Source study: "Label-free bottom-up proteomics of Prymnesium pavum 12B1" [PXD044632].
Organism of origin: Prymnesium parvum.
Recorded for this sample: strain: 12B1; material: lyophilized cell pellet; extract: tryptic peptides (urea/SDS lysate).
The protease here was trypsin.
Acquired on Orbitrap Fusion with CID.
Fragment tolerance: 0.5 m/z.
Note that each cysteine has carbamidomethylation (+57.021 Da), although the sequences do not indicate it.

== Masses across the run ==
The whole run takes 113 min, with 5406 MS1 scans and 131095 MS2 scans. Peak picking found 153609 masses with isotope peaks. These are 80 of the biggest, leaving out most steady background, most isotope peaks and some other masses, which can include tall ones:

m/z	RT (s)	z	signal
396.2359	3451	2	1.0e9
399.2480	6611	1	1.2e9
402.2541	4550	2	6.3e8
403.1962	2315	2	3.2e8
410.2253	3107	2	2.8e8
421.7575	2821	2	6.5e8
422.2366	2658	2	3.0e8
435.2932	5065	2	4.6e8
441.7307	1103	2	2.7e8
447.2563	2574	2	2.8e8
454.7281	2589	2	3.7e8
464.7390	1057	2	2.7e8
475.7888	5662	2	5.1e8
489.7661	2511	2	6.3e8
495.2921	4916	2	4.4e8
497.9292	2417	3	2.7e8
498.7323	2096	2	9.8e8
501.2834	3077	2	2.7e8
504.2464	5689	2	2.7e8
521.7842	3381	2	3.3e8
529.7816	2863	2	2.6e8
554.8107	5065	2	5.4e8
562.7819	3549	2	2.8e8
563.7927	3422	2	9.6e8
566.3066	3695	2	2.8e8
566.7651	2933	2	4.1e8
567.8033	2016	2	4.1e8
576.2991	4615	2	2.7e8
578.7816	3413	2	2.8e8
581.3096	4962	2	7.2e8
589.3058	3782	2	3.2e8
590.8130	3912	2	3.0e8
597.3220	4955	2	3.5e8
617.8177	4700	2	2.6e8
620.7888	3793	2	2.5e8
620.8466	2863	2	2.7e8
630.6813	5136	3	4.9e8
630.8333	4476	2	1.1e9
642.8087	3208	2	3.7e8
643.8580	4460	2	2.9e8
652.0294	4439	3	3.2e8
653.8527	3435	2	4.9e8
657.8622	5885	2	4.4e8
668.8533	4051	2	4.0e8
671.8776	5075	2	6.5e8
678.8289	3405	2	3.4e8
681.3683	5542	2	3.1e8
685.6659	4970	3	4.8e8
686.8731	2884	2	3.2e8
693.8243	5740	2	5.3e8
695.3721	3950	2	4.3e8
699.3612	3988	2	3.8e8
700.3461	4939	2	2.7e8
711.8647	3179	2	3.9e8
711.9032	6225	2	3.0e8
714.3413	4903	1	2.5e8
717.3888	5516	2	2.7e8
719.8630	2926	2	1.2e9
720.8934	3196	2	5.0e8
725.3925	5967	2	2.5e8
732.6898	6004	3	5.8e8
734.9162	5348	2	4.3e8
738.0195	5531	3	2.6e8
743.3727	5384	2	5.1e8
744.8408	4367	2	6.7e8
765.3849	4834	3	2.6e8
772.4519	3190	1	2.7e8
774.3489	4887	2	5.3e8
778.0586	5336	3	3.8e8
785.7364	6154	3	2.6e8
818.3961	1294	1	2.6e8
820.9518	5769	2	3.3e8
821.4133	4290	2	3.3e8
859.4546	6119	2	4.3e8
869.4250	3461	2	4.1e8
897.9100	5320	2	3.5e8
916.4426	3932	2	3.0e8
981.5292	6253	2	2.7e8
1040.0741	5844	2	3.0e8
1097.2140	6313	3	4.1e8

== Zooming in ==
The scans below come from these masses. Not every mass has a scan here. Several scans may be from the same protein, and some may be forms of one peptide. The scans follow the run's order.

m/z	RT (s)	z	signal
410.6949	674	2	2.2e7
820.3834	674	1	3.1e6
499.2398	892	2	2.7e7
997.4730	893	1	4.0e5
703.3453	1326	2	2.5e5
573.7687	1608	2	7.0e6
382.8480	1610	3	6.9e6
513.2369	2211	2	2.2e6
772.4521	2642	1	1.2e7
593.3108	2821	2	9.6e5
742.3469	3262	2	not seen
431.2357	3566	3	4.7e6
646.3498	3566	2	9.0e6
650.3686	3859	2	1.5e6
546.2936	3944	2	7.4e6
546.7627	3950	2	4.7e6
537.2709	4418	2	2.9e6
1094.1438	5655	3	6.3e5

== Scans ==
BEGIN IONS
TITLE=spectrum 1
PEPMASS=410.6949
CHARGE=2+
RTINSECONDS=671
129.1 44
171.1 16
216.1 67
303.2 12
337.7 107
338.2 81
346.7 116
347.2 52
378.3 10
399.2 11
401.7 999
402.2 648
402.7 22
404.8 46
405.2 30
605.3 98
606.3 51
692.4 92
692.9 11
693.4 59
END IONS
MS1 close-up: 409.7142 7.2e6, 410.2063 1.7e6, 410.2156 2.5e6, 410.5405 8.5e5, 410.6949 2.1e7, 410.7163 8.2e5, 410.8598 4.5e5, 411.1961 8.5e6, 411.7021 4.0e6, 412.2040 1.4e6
Peak annotations:
  216.1 b3
  337.7 y6-H2O²⁺
  346.7 y6²⁺
  401.7 precursor-H2O²⁺
  605.3 y5
  606.3 y5 iso1
  692.4 y6
Peptide call: GASPETMK - 0.85

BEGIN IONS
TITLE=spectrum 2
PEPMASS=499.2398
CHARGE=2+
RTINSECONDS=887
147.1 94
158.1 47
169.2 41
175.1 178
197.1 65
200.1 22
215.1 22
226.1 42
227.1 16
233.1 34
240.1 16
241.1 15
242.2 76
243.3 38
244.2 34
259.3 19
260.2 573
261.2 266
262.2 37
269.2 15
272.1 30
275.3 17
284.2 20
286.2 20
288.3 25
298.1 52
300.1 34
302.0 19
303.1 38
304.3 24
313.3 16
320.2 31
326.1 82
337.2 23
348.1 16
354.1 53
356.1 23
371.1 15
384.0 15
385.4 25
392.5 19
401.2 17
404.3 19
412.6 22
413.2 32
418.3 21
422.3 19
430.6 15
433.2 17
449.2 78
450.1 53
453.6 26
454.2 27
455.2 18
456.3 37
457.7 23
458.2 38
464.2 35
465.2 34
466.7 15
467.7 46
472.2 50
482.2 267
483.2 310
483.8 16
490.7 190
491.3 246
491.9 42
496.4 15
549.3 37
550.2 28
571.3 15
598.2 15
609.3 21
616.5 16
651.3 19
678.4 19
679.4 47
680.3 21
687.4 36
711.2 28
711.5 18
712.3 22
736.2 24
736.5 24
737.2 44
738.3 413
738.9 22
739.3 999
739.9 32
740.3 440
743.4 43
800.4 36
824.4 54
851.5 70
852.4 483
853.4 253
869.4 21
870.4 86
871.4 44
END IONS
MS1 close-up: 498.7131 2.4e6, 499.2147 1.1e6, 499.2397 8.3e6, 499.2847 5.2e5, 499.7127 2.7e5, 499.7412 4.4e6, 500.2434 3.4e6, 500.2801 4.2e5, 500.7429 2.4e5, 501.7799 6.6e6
Peak annotations:
  147.1 y1
  242.2 y2-H2O
  260.2 y2
  303.1 b2-NH3
  320.2 b2
  449.2 b3
  549.3 y4
  609.3 b4
  738.3 b5
  851.5 b6
Peptide call: YRECELK - 0.90

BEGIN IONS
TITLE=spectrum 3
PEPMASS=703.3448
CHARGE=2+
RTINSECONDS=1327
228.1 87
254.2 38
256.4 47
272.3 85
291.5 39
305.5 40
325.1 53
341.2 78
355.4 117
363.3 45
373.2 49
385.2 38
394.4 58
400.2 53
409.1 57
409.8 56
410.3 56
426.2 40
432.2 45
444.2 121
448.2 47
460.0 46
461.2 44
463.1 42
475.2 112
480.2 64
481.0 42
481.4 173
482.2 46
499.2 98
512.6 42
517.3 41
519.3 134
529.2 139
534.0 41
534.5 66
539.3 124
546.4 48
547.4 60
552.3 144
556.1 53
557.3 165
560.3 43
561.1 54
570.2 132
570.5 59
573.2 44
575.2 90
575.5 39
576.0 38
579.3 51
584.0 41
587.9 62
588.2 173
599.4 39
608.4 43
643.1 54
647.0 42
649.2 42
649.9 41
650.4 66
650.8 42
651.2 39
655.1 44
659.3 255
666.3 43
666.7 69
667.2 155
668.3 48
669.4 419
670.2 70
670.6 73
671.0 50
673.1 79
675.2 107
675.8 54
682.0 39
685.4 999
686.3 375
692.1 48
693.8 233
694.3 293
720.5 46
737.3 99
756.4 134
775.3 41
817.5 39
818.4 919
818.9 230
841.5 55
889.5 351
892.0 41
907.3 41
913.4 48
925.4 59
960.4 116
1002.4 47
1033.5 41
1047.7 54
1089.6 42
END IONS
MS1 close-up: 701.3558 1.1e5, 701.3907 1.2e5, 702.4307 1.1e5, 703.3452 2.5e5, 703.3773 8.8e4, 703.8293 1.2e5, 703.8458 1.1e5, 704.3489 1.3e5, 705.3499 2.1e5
Peak annotations: nothing assigned
Peptide call: no confident match

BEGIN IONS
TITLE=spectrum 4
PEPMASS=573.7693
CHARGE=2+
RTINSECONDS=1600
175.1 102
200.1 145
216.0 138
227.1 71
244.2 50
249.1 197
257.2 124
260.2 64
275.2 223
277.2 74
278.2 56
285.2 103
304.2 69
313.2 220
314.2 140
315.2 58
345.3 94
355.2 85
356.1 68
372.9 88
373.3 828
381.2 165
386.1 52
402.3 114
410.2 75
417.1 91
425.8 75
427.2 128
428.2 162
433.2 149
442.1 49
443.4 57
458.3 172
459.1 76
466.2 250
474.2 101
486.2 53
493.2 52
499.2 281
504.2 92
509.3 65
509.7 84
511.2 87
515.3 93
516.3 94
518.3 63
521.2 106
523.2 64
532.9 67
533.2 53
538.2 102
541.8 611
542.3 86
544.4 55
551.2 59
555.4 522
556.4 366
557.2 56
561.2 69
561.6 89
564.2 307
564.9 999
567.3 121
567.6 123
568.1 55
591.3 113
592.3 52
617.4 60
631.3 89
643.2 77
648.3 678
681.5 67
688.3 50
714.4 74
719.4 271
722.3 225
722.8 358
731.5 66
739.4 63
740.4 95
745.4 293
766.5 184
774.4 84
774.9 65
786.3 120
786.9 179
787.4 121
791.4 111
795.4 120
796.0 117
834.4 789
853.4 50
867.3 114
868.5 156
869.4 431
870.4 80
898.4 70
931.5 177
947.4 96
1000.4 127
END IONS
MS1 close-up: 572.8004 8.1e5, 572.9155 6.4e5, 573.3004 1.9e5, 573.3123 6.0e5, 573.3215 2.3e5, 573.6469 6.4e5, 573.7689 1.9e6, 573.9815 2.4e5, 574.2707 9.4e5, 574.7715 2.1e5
Peak annotations:
  175.1 y1
  200.1 b3
  285.2 a4
  304.2 y2
  313.2 b4
  410.2 b5-H2O
  428.2 b5
  433.2 y3
  486.2 y4-H2O
  499.2 b6
  504.2 y4
  509.7 y10²⁺
  538.2 b7-H2O
  564.9 precursor-H2O²⁺
  591.3 y5
  592.3 y5 iso1
  631.3 y6-NH3
  643.2 b8
  648.3 y6
  714.4 b9
  719.4 y7
  834.4 y8
  947.4 y9
  1000.4 y10-H2O
Peptide call: GAAIDAGSAEER - 0.99

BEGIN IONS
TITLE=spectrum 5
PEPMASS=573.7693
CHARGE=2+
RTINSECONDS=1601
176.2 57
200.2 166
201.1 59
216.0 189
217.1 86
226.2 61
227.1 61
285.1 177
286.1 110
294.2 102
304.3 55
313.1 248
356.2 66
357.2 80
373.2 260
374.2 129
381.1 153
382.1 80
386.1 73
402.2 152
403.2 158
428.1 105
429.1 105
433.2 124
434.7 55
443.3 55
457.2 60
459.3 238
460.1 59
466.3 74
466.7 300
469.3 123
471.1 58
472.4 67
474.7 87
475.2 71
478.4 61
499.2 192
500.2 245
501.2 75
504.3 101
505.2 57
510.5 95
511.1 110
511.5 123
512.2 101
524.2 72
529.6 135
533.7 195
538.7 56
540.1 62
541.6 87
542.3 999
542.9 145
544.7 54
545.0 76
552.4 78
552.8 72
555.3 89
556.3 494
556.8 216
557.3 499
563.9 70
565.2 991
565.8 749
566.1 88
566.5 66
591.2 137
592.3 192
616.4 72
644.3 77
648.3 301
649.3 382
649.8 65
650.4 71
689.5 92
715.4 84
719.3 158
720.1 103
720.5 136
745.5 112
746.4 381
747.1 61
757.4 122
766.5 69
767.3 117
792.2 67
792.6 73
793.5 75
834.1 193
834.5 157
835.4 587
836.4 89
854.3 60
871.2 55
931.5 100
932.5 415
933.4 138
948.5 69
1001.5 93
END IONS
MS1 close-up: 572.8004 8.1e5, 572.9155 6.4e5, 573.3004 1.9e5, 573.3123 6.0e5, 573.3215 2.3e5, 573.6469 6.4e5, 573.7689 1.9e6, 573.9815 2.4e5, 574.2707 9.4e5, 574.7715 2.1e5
The same precursor as scan 4 and at about the same time. The peaks in common include that scan's b6, y2, y3, y4, y5, y6, y7 and y8.
Peak annotations:
  200.2 b3
  285.1 a4
  304.3 y2
  313.1 b4
  428.1 b5
  433.2 y3
  499.2 b6
  504.3 y4
  556.3 b7
  591.2 y5
  648.3 y6
  719.3 y7
  834.5 y8
  1001.5 y10-NH3
Peptide call: GAAIDAGSAEER - 0.99

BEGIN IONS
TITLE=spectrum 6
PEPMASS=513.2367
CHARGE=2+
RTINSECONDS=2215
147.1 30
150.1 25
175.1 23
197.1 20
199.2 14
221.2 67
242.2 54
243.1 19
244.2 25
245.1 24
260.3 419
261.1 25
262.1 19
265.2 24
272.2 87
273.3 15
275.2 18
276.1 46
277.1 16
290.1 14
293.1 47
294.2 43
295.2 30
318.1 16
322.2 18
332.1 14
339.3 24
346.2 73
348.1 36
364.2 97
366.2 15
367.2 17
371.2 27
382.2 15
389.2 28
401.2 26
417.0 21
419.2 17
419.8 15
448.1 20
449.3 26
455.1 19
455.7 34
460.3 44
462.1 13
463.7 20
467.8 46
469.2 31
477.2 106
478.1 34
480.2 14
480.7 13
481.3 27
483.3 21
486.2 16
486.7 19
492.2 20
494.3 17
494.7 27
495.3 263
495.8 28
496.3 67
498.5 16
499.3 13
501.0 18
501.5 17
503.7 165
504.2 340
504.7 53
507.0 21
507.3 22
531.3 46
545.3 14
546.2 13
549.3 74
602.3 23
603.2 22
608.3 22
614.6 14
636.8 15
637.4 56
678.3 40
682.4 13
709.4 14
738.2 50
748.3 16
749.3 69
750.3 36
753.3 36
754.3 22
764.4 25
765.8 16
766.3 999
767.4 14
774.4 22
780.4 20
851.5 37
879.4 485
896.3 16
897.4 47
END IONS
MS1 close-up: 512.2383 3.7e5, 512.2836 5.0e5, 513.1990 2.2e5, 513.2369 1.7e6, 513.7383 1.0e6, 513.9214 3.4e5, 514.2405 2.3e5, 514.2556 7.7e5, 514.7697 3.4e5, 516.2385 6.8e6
Against scan 2, this peptide measures about 27.99 Da heavier. The peaks in common include that scan's y1, y2 and y4. Shifted by that mass: scan 2's b2 to 348.1, b3 to 477.2, b4 to 637.4, b5 to 766.3, b6 to 879.4.
Peak annotations:
  147.1 y1
  242.2 y2-H2O
  260.3 y2
  348.1 b2
  371.2 y3-H2O
  449.3 a3
  477.2 b3
  478.1 b3 iso1
  504.2 precursor-H2O²⁺
  531.3 y4-H2O
  549.3 y4
  637.4 b4
  678.3 y5
  749.3 b5-NH3
  750.3 b5-NH3 iso1
  766.3 b5
  767.4 b5 iso1
  879.4 b6
Peptide call: [+27.9949]-YRECELK - 0.90

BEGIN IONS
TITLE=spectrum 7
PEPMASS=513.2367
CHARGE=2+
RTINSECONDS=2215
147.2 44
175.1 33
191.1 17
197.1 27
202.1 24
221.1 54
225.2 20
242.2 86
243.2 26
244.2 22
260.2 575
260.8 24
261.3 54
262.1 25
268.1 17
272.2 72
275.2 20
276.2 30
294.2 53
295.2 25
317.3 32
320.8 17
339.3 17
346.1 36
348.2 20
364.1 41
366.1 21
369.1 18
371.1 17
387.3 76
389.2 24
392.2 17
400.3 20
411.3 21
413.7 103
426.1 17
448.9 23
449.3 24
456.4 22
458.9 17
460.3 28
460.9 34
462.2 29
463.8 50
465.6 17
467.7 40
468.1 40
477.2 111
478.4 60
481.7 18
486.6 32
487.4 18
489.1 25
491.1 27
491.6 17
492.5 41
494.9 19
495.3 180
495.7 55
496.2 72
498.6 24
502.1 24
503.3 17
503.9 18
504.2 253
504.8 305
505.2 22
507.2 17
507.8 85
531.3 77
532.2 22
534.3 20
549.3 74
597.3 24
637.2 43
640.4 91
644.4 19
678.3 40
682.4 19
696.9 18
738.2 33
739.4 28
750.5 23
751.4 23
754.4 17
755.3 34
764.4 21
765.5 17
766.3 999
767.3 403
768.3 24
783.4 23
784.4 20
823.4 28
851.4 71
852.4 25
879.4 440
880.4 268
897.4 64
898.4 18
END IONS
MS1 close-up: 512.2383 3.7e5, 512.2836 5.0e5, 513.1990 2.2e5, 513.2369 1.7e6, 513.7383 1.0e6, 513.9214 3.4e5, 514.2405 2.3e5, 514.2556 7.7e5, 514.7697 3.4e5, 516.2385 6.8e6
The same precursor as scan 6 and at about the same time. Recurring here: scan 6's b3, b4, b5, b6, y1, y2, y4 and y5.
Peak annotations:
  147.2 y1
  242.2 y2-H2O
  260.2 y2
  348.2 b2
  389.2 y3
  477.2 b3
  504.2 precursor-H2O²⁺
  531.3 y4-H2O
  549.3 y4
  637.2 b4
  678.3 y5
  766.3 b5
  767.3 b5 iso1
  879.4 b6
  880.4 b6 iso1
Peptide call: [+27.9949]-YRECELK - 0.90

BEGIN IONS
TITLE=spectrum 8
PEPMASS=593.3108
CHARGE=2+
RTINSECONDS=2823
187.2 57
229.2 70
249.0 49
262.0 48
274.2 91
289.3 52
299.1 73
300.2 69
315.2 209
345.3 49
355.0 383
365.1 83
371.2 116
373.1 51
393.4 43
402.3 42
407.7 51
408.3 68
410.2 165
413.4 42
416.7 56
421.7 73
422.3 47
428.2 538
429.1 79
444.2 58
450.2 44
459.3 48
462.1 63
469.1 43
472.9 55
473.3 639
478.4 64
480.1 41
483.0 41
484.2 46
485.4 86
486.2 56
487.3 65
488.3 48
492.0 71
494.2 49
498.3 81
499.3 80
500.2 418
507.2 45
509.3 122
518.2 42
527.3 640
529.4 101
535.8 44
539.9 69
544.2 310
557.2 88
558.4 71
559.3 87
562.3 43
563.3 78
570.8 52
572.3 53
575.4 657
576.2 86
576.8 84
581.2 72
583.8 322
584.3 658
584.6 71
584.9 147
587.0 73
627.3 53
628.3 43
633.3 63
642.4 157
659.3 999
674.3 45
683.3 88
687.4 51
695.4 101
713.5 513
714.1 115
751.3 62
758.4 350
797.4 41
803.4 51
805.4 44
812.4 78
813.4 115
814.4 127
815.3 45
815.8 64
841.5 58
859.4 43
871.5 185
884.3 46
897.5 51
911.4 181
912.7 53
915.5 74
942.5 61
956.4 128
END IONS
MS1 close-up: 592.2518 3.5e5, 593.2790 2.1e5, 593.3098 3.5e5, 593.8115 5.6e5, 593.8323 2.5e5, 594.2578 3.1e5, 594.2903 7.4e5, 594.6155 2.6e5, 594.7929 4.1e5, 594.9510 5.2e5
Peak annotations:
  187.2 b2
  315.2 b3
  410.2 b4-H2O
  428.2 b4
  429.1 b4 iso1
  473.3 y5
  500.2 y10²⁺
  509.3 b5-H2O
  527.3 b5
  544.2 y6
  584.3 precursor-H2O²⁺
  642.4 b6
  659.3 y7
  695.4 b7-H2O
  713.5 b7
  758.4 y8
  871.5 y9
Peptide call: SVQLVDAPGSGR - 0.99

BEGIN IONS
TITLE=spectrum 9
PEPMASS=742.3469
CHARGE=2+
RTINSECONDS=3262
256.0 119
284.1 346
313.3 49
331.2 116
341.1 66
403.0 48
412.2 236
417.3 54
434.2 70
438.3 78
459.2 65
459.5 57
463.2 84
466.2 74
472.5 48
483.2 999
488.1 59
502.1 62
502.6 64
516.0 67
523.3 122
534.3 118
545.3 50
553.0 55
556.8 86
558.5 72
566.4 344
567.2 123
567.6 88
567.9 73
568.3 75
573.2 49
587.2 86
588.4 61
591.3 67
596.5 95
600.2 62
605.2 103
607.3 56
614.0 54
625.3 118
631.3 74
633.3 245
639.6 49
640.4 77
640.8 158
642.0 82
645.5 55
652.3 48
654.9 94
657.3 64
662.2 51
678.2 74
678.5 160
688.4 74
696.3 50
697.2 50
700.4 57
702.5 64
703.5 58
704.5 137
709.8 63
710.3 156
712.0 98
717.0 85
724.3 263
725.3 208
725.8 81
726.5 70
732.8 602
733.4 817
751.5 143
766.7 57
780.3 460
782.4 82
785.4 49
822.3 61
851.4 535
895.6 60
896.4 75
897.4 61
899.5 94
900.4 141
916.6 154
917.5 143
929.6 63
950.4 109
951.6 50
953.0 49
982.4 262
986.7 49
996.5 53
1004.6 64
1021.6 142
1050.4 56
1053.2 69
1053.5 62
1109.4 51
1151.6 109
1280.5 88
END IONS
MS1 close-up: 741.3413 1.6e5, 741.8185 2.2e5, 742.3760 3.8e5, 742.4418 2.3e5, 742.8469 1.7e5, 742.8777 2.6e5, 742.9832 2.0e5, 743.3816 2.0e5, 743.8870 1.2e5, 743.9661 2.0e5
Peak annotations:
  434.2 y4
  502.1 b5
  662.2 b6
  751.5 y7
  822.3 y8
  982.4 y9
  1050.4 b10
  1053.5 y10
  1151.6 b11
Peptide call: VAM[+15.9949]LACAGM[+15.9949]ITADK - 0.99

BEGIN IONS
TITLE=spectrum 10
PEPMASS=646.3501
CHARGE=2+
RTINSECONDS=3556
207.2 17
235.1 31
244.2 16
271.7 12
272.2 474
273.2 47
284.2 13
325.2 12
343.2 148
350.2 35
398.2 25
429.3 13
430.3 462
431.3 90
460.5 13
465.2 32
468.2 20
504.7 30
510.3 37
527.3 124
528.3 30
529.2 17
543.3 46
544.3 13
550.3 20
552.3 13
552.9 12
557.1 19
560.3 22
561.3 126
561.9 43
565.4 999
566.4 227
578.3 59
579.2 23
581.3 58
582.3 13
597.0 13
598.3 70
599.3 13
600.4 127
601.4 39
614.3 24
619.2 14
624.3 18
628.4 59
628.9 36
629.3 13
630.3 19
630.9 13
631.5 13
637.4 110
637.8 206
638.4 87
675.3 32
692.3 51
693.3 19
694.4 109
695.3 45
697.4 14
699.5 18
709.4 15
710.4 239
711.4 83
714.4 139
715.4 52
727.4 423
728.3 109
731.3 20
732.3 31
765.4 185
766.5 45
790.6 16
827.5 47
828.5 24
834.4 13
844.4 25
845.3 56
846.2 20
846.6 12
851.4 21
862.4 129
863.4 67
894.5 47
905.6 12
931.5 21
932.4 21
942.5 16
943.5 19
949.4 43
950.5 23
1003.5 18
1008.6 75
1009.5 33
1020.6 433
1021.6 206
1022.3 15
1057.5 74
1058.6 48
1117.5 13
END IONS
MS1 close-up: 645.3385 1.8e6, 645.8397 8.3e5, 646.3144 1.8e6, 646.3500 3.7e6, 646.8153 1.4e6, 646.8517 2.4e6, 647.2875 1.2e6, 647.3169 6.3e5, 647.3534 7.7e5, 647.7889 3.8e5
Peak annotations:
  272.2 y2
  398.2 b4
  468.2 y4
  510.3 b5-NH3
  527.3 b5
  528.3 b5 iso1
  561.3 y10²⁺
  565.4 y5
  566.4 y5 iso1
  581.3 b6-NH3
  582.3 b6-NH3 iso1
  598.3 b6
  599.3 b6 iso1
  637.4 precursor-H2O²⁺
  694.4 y6
  695.3 y6 iso1
  710.4 b7-NH3
  711.4 b7-NH3 iso1
  727.4 b7
  728.3 b7 iso1
  765.4 y7
  766.5 y7 iso1
  894.5 y8
  1008.6 y9
  1009.5 y9 iso1
  1020.6 b10
  1021.6 b10 iso1
Peptide call: AVLNEAEPPVPR - 0.99

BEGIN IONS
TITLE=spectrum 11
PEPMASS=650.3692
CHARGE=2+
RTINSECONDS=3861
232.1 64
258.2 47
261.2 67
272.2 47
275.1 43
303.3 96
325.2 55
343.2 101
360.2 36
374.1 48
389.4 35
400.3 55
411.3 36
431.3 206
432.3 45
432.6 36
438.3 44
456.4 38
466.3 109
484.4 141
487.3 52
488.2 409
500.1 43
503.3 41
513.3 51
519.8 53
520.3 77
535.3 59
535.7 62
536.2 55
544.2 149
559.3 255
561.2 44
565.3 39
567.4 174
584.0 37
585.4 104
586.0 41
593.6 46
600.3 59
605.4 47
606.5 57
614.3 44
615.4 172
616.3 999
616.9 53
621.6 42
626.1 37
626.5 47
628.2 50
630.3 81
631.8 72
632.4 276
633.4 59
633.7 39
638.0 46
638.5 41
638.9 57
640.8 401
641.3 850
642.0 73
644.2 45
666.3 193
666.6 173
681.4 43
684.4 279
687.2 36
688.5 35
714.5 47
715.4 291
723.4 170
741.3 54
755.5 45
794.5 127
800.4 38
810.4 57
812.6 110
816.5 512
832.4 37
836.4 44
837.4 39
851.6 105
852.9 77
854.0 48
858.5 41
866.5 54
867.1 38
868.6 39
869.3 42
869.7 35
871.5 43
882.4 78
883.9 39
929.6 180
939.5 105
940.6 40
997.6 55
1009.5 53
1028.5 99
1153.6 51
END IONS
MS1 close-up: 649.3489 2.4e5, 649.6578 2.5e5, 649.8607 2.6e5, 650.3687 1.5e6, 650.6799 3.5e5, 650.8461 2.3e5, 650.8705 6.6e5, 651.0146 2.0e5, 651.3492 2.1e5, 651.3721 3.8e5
Peak annotations:
  232.1 y2
  258.2 b3
  303.3 y3
  343.2 a4
  431.3 y5
  432.3 y5 iso1
  466.3 b5-H2O
  484.4 b5
  488.2 y6
  559.3 y7
  567.4 b6-H2O
  585.4 b6
  616.3 y8
  641.3 precursor-H2O²⁺
  684.4 b7
  715.4 y9
  723.4 b8-H2O
  794.5 b9-H2O
  812.6 b9
  816.5 y10
  851.6 b10-H2O
  929.6 y11
  997.6 b12
Peptide call: VGTLLTVGAGGAAGR - 0.99

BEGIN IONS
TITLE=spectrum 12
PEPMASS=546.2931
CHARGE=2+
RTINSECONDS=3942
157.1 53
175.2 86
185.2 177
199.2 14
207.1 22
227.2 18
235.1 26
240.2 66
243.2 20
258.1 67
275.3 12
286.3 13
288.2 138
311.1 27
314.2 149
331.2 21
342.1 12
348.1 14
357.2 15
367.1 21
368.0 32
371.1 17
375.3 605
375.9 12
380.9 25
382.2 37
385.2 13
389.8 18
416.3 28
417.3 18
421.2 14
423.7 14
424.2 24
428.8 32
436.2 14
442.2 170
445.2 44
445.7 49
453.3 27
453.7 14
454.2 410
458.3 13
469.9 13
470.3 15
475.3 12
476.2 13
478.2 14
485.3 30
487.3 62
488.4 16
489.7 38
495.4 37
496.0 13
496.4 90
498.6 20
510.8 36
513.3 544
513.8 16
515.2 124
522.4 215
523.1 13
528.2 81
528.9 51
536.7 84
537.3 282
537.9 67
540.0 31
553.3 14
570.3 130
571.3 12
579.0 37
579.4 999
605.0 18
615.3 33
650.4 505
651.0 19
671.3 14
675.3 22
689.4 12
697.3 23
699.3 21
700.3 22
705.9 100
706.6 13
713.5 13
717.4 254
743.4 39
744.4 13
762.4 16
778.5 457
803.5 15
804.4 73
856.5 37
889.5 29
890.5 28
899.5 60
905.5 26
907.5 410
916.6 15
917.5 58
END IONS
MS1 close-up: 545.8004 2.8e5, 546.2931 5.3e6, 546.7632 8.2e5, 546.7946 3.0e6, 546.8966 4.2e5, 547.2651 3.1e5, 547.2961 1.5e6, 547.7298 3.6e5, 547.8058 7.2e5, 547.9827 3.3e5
Peak annotations:
  175.2 y1
  185.2 b2
  288.2 y2
  314.2 b3
  375.3 y3
  424.2 b4-H2O
  442.2 b4
  454.2 y8²⁺
  485.3 a5
  495.4 b5-H2O
  496.4 b5-NH3
  510.8 y9²⁺
  513.3 b5
  522.4 y4
  537.3 precursor-H2O²⁺
  570.3 b6
  571.3 b6 iso1
  579.4 y5
  650.4 y6
  699.3 b7-H2O
  700.3 b7-NH3
  717.4 b7
  778.5 y7
  804.4 b8
  899.5 b9-H2O
  907.5 y8
  917.5 b9
Peptide call: ALEQAGFSIR - 0.99

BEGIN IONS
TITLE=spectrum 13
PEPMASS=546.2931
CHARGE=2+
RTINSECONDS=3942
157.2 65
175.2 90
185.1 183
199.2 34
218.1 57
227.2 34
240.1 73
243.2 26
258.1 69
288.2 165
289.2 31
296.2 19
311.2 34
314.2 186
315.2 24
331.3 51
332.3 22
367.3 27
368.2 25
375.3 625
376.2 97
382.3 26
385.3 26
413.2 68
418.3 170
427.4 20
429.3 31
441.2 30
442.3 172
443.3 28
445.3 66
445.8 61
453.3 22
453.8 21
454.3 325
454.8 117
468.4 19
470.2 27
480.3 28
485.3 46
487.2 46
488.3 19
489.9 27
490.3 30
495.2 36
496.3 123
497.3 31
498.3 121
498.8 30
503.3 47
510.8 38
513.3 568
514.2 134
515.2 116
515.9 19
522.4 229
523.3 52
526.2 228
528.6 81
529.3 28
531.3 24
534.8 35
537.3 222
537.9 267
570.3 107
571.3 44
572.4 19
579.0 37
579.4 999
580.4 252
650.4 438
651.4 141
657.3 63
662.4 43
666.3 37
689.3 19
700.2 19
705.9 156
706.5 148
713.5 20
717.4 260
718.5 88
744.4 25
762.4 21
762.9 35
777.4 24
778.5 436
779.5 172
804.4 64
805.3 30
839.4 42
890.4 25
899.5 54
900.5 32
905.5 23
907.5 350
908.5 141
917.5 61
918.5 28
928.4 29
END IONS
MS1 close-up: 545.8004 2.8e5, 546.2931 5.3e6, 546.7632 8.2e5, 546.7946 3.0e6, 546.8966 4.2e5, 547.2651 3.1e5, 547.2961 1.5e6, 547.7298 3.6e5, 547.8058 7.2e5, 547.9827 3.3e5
The same precursor as scan 12 and at about the same time. Recurring here: that scan's y2, y3, y4, y5, y6, y7, y8 and y8²⁺.
Peak annotations:
  175.2 y1
  185.1 b2
  288.2 y2
  296.2 b3-H2O
  314.2 b3
  375.3 y3
  376.2 y3 iso1
  442.3 b4
  443.3 b4 iso1
  454.3 y8²⁺
  495.2 b5-H2O
  496.3 b5-NH3
  497.3 b5-NH3 iso1
  513.3 b5
  514.2 b5 iso1
  522.4 y4
  523.3 y4 iso1
  537.3 precursor-H2O²⁺
  570.3 b6
  571.3 b6 iso1
  579.4 y5
  580.4 y5 iso1
  650.4 y6
  651.4 y6 iso1
  717.4 b7
  718.5 b7 iso1
  778.5 y7
  779.5 y7 iso1
  804.4 b8
  805.3 b8 iso1
  890.4 y8-NH3
  899.5 b9-H2O
  907.5 y8
  908.5 y8 iso1
  917.5 b9
  918.5 b9 iso1
Peptide call: ALEQAGFSIR - 0.99

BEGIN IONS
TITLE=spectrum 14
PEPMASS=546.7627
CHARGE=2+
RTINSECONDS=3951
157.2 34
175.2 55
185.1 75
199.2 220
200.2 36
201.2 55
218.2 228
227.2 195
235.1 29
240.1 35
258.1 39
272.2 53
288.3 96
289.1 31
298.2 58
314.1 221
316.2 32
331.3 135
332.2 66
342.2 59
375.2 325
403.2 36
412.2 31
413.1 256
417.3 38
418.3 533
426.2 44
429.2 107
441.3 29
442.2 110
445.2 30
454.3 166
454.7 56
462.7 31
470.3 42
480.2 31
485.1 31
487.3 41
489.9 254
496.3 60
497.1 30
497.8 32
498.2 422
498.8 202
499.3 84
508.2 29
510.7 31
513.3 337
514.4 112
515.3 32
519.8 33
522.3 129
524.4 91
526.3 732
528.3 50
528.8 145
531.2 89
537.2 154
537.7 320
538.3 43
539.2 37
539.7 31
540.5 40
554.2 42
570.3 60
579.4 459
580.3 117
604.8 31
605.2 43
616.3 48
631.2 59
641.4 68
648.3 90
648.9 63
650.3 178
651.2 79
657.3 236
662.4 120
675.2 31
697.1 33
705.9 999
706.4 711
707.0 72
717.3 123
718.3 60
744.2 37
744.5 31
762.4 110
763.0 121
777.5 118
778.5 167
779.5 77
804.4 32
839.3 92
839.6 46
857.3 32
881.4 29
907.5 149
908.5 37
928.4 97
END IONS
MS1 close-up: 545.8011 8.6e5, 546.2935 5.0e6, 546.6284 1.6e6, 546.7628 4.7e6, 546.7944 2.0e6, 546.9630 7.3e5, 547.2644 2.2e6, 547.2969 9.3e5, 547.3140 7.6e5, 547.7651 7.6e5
Peak annotations:
  201.2 y2-NH3
  218.2 y2
  288.3 a3
  298.2 b3-H2O
  316.2 b3
  331.3 y3
  403.2 a4
  413.1 b4-H2O
  418.3 y4
  526.3 b5-H2O
  537.7 precursor-H2O²⁺
  657.3 b6-H2O
  662.4 y6
  675.2 b6
  762.4 b7
  777.5 y7
  857.3 b8-H2O
  928.4 b9-H2O
Peptide call: EGEDIMSIAK - 0.99

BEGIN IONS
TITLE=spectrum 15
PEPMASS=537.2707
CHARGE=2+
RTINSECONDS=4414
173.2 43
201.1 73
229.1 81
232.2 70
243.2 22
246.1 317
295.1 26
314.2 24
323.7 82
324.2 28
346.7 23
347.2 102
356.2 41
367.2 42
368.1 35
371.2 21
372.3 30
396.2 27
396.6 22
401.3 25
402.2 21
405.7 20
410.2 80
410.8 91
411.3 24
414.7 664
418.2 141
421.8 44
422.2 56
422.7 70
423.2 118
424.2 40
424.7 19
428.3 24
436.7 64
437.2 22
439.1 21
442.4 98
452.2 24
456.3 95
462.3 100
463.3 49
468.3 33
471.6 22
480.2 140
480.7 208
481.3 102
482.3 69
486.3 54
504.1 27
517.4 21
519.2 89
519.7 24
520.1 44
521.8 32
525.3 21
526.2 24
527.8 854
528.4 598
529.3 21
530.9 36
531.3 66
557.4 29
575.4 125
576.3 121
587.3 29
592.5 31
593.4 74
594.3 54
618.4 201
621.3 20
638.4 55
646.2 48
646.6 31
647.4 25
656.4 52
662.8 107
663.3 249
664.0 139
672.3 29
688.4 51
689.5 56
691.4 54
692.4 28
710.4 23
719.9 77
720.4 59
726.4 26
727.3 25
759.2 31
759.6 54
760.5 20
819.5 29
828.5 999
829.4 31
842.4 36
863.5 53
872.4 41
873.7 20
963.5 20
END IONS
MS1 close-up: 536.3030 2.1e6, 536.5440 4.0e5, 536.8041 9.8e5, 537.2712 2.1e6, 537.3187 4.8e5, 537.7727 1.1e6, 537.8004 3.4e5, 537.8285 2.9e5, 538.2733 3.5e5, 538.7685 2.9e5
Peak annotations:
  229.1 b2-NH3
  232.2 y2
  246.1 b2
  347.2 y3
  414.7 y8²⁺
  418.2 y4
  428.3 a4
  456.3 b4
  525.3 b5-H2O
  527.8 precursor-H2O²⁺
  531.3 y5
  618.4 y6
  638.4 b6-H2O
  656.4 b6
  710.4 b7-NH3
  828.5 y8
  829.4 y8 iso1
  842.4 b8
Peptide call: MNPLSLADGR - 0.99

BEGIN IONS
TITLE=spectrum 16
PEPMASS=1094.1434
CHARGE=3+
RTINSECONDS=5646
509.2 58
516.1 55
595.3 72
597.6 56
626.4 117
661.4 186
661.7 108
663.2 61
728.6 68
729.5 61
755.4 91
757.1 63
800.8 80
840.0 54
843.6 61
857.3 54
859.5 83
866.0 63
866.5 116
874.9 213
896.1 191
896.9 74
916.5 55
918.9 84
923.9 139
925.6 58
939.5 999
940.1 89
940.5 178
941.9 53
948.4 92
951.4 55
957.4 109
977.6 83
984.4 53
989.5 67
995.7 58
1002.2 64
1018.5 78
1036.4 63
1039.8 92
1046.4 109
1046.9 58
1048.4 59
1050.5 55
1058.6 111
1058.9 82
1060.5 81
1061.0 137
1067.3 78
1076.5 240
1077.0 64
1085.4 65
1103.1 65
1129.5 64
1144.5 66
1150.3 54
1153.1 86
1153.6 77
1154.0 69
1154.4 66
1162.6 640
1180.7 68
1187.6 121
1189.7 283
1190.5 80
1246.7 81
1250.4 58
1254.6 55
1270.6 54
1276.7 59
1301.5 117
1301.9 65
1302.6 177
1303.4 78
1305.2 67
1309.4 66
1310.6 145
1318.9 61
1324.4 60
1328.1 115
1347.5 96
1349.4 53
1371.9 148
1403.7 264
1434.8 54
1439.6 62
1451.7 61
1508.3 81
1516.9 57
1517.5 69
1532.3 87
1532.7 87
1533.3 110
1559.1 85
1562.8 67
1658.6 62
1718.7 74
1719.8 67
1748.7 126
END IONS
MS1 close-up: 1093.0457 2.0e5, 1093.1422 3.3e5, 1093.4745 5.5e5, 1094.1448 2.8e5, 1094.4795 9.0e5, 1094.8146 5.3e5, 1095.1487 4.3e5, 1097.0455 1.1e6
Peak annotations:
  595.3 b10²⁺
  626.4 y5
  661.4 b5
  755.4 y6
  874.9 b15²⁺
  923.9 y14²⁺
  939.5 b16²⁺
  957.4 y7
  1046.4 y17²⁺
  1058.6 y8
  1076.5 b9
  1162.6 b20²⁺
  1187.6 y9
  1189.7 b10
  1246.7 b11
  1302.6 y10
  1310.6 y22²⁺
  1328.1 b22²⁺
  1371.9 b23²⁺
  1403.7 y11
  1434.8 b13
  1508.3 b25-H2O²⁺
  1532.7 y12
  1718.7 y13
  1719.8 y13 iso1
  1748.7 b15
Peptide call: RPDYEPGNFLGTSQWETDETW[+15.9949]ESYQTK - 0.90

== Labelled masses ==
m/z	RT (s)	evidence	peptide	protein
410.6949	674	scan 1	GASPETMK	Uncharacterized protein (A0AB34IJ68)
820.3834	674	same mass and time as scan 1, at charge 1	GASPETMK	Uncharacterized protein (A0AB34IJ68)
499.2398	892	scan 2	YRECELK	Uncharacterized protein (A0AB34IJ68)
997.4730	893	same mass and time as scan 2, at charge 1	YRECELK	Uncharacterized protein (A0AB34IJ68)
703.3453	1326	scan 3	unlabelled	-
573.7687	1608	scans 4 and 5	GAAIDAGSAEER	Uncharacterized protein (A0AB34JN93)
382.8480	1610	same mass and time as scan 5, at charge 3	GAAIDAGSAEER	Uncharacterized protein (A0AB34JN93)
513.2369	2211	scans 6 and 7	[+27.9949]-YRECELK	Uncharacterized protein (A0AB34IJ68)
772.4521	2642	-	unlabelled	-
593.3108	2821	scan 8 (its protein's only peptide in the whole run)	SVQLVDAPGSGR	Signal recognition particle receptor subunit beta (A0AB34JKW9) (rests on one peptide)
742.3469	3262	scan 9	VAM[+15.9949]LACAGM[+15.9949]ITADK	Uncharacterized protein (A0AB34IJ68)
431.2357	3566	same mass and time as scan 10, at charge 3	AVLNEAEPPVPR	Methyltransferase domain-containing protein (A0AB34K033)
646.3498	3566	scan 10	AVLNEAEPPVPR	Methyltransferase domain-containing protein (A0AB34K033)
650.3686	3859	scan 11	VGTLLTVGAGGAAGR	Uncharacterized protein (A0AB34JN93)
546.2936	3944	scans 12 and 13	ALEQAGFSIR	Methyltransferase domain-containing protein (A0AB34K033)
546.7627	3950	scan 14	EGEDIMSIAK	Methyltransferase domain-containing protein (A0AB34K033)
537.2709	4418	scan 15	MNPLSLADGR	Methyltransferase domain-containing protein (A0AB34K033)
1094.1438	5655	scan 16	RPDYEPGNFLGTSQWETDETW[+15.9949]ESYQTK	Uncharacterized protein (A0AB34IJ68)

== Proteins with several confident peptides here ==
- Scans 1, 2, 6, 7, 9 and 16: 4 peptides of Uncharacterized protein (AB1Y20_012576, A0AB34IJ68). These scans cover residues 55-62, 64-70, 74-87 and 132-158 of its 196 residues.
- Scans 4, 5 and 11: 2 peptides of Uncharacterized protein (AB1Y20_018170, A0AB34JN93). These scans cover residues 118-132 and 232-243 of its 660 residues.
- Scans 10, 12, 13, 14 and 15: 4 peptides of Methyltransferase domain-containing protein (AB1Y20_014994, A0AB34K033). These scans cover residues 199-220, 225-234 and 271-280 of its 313 residues.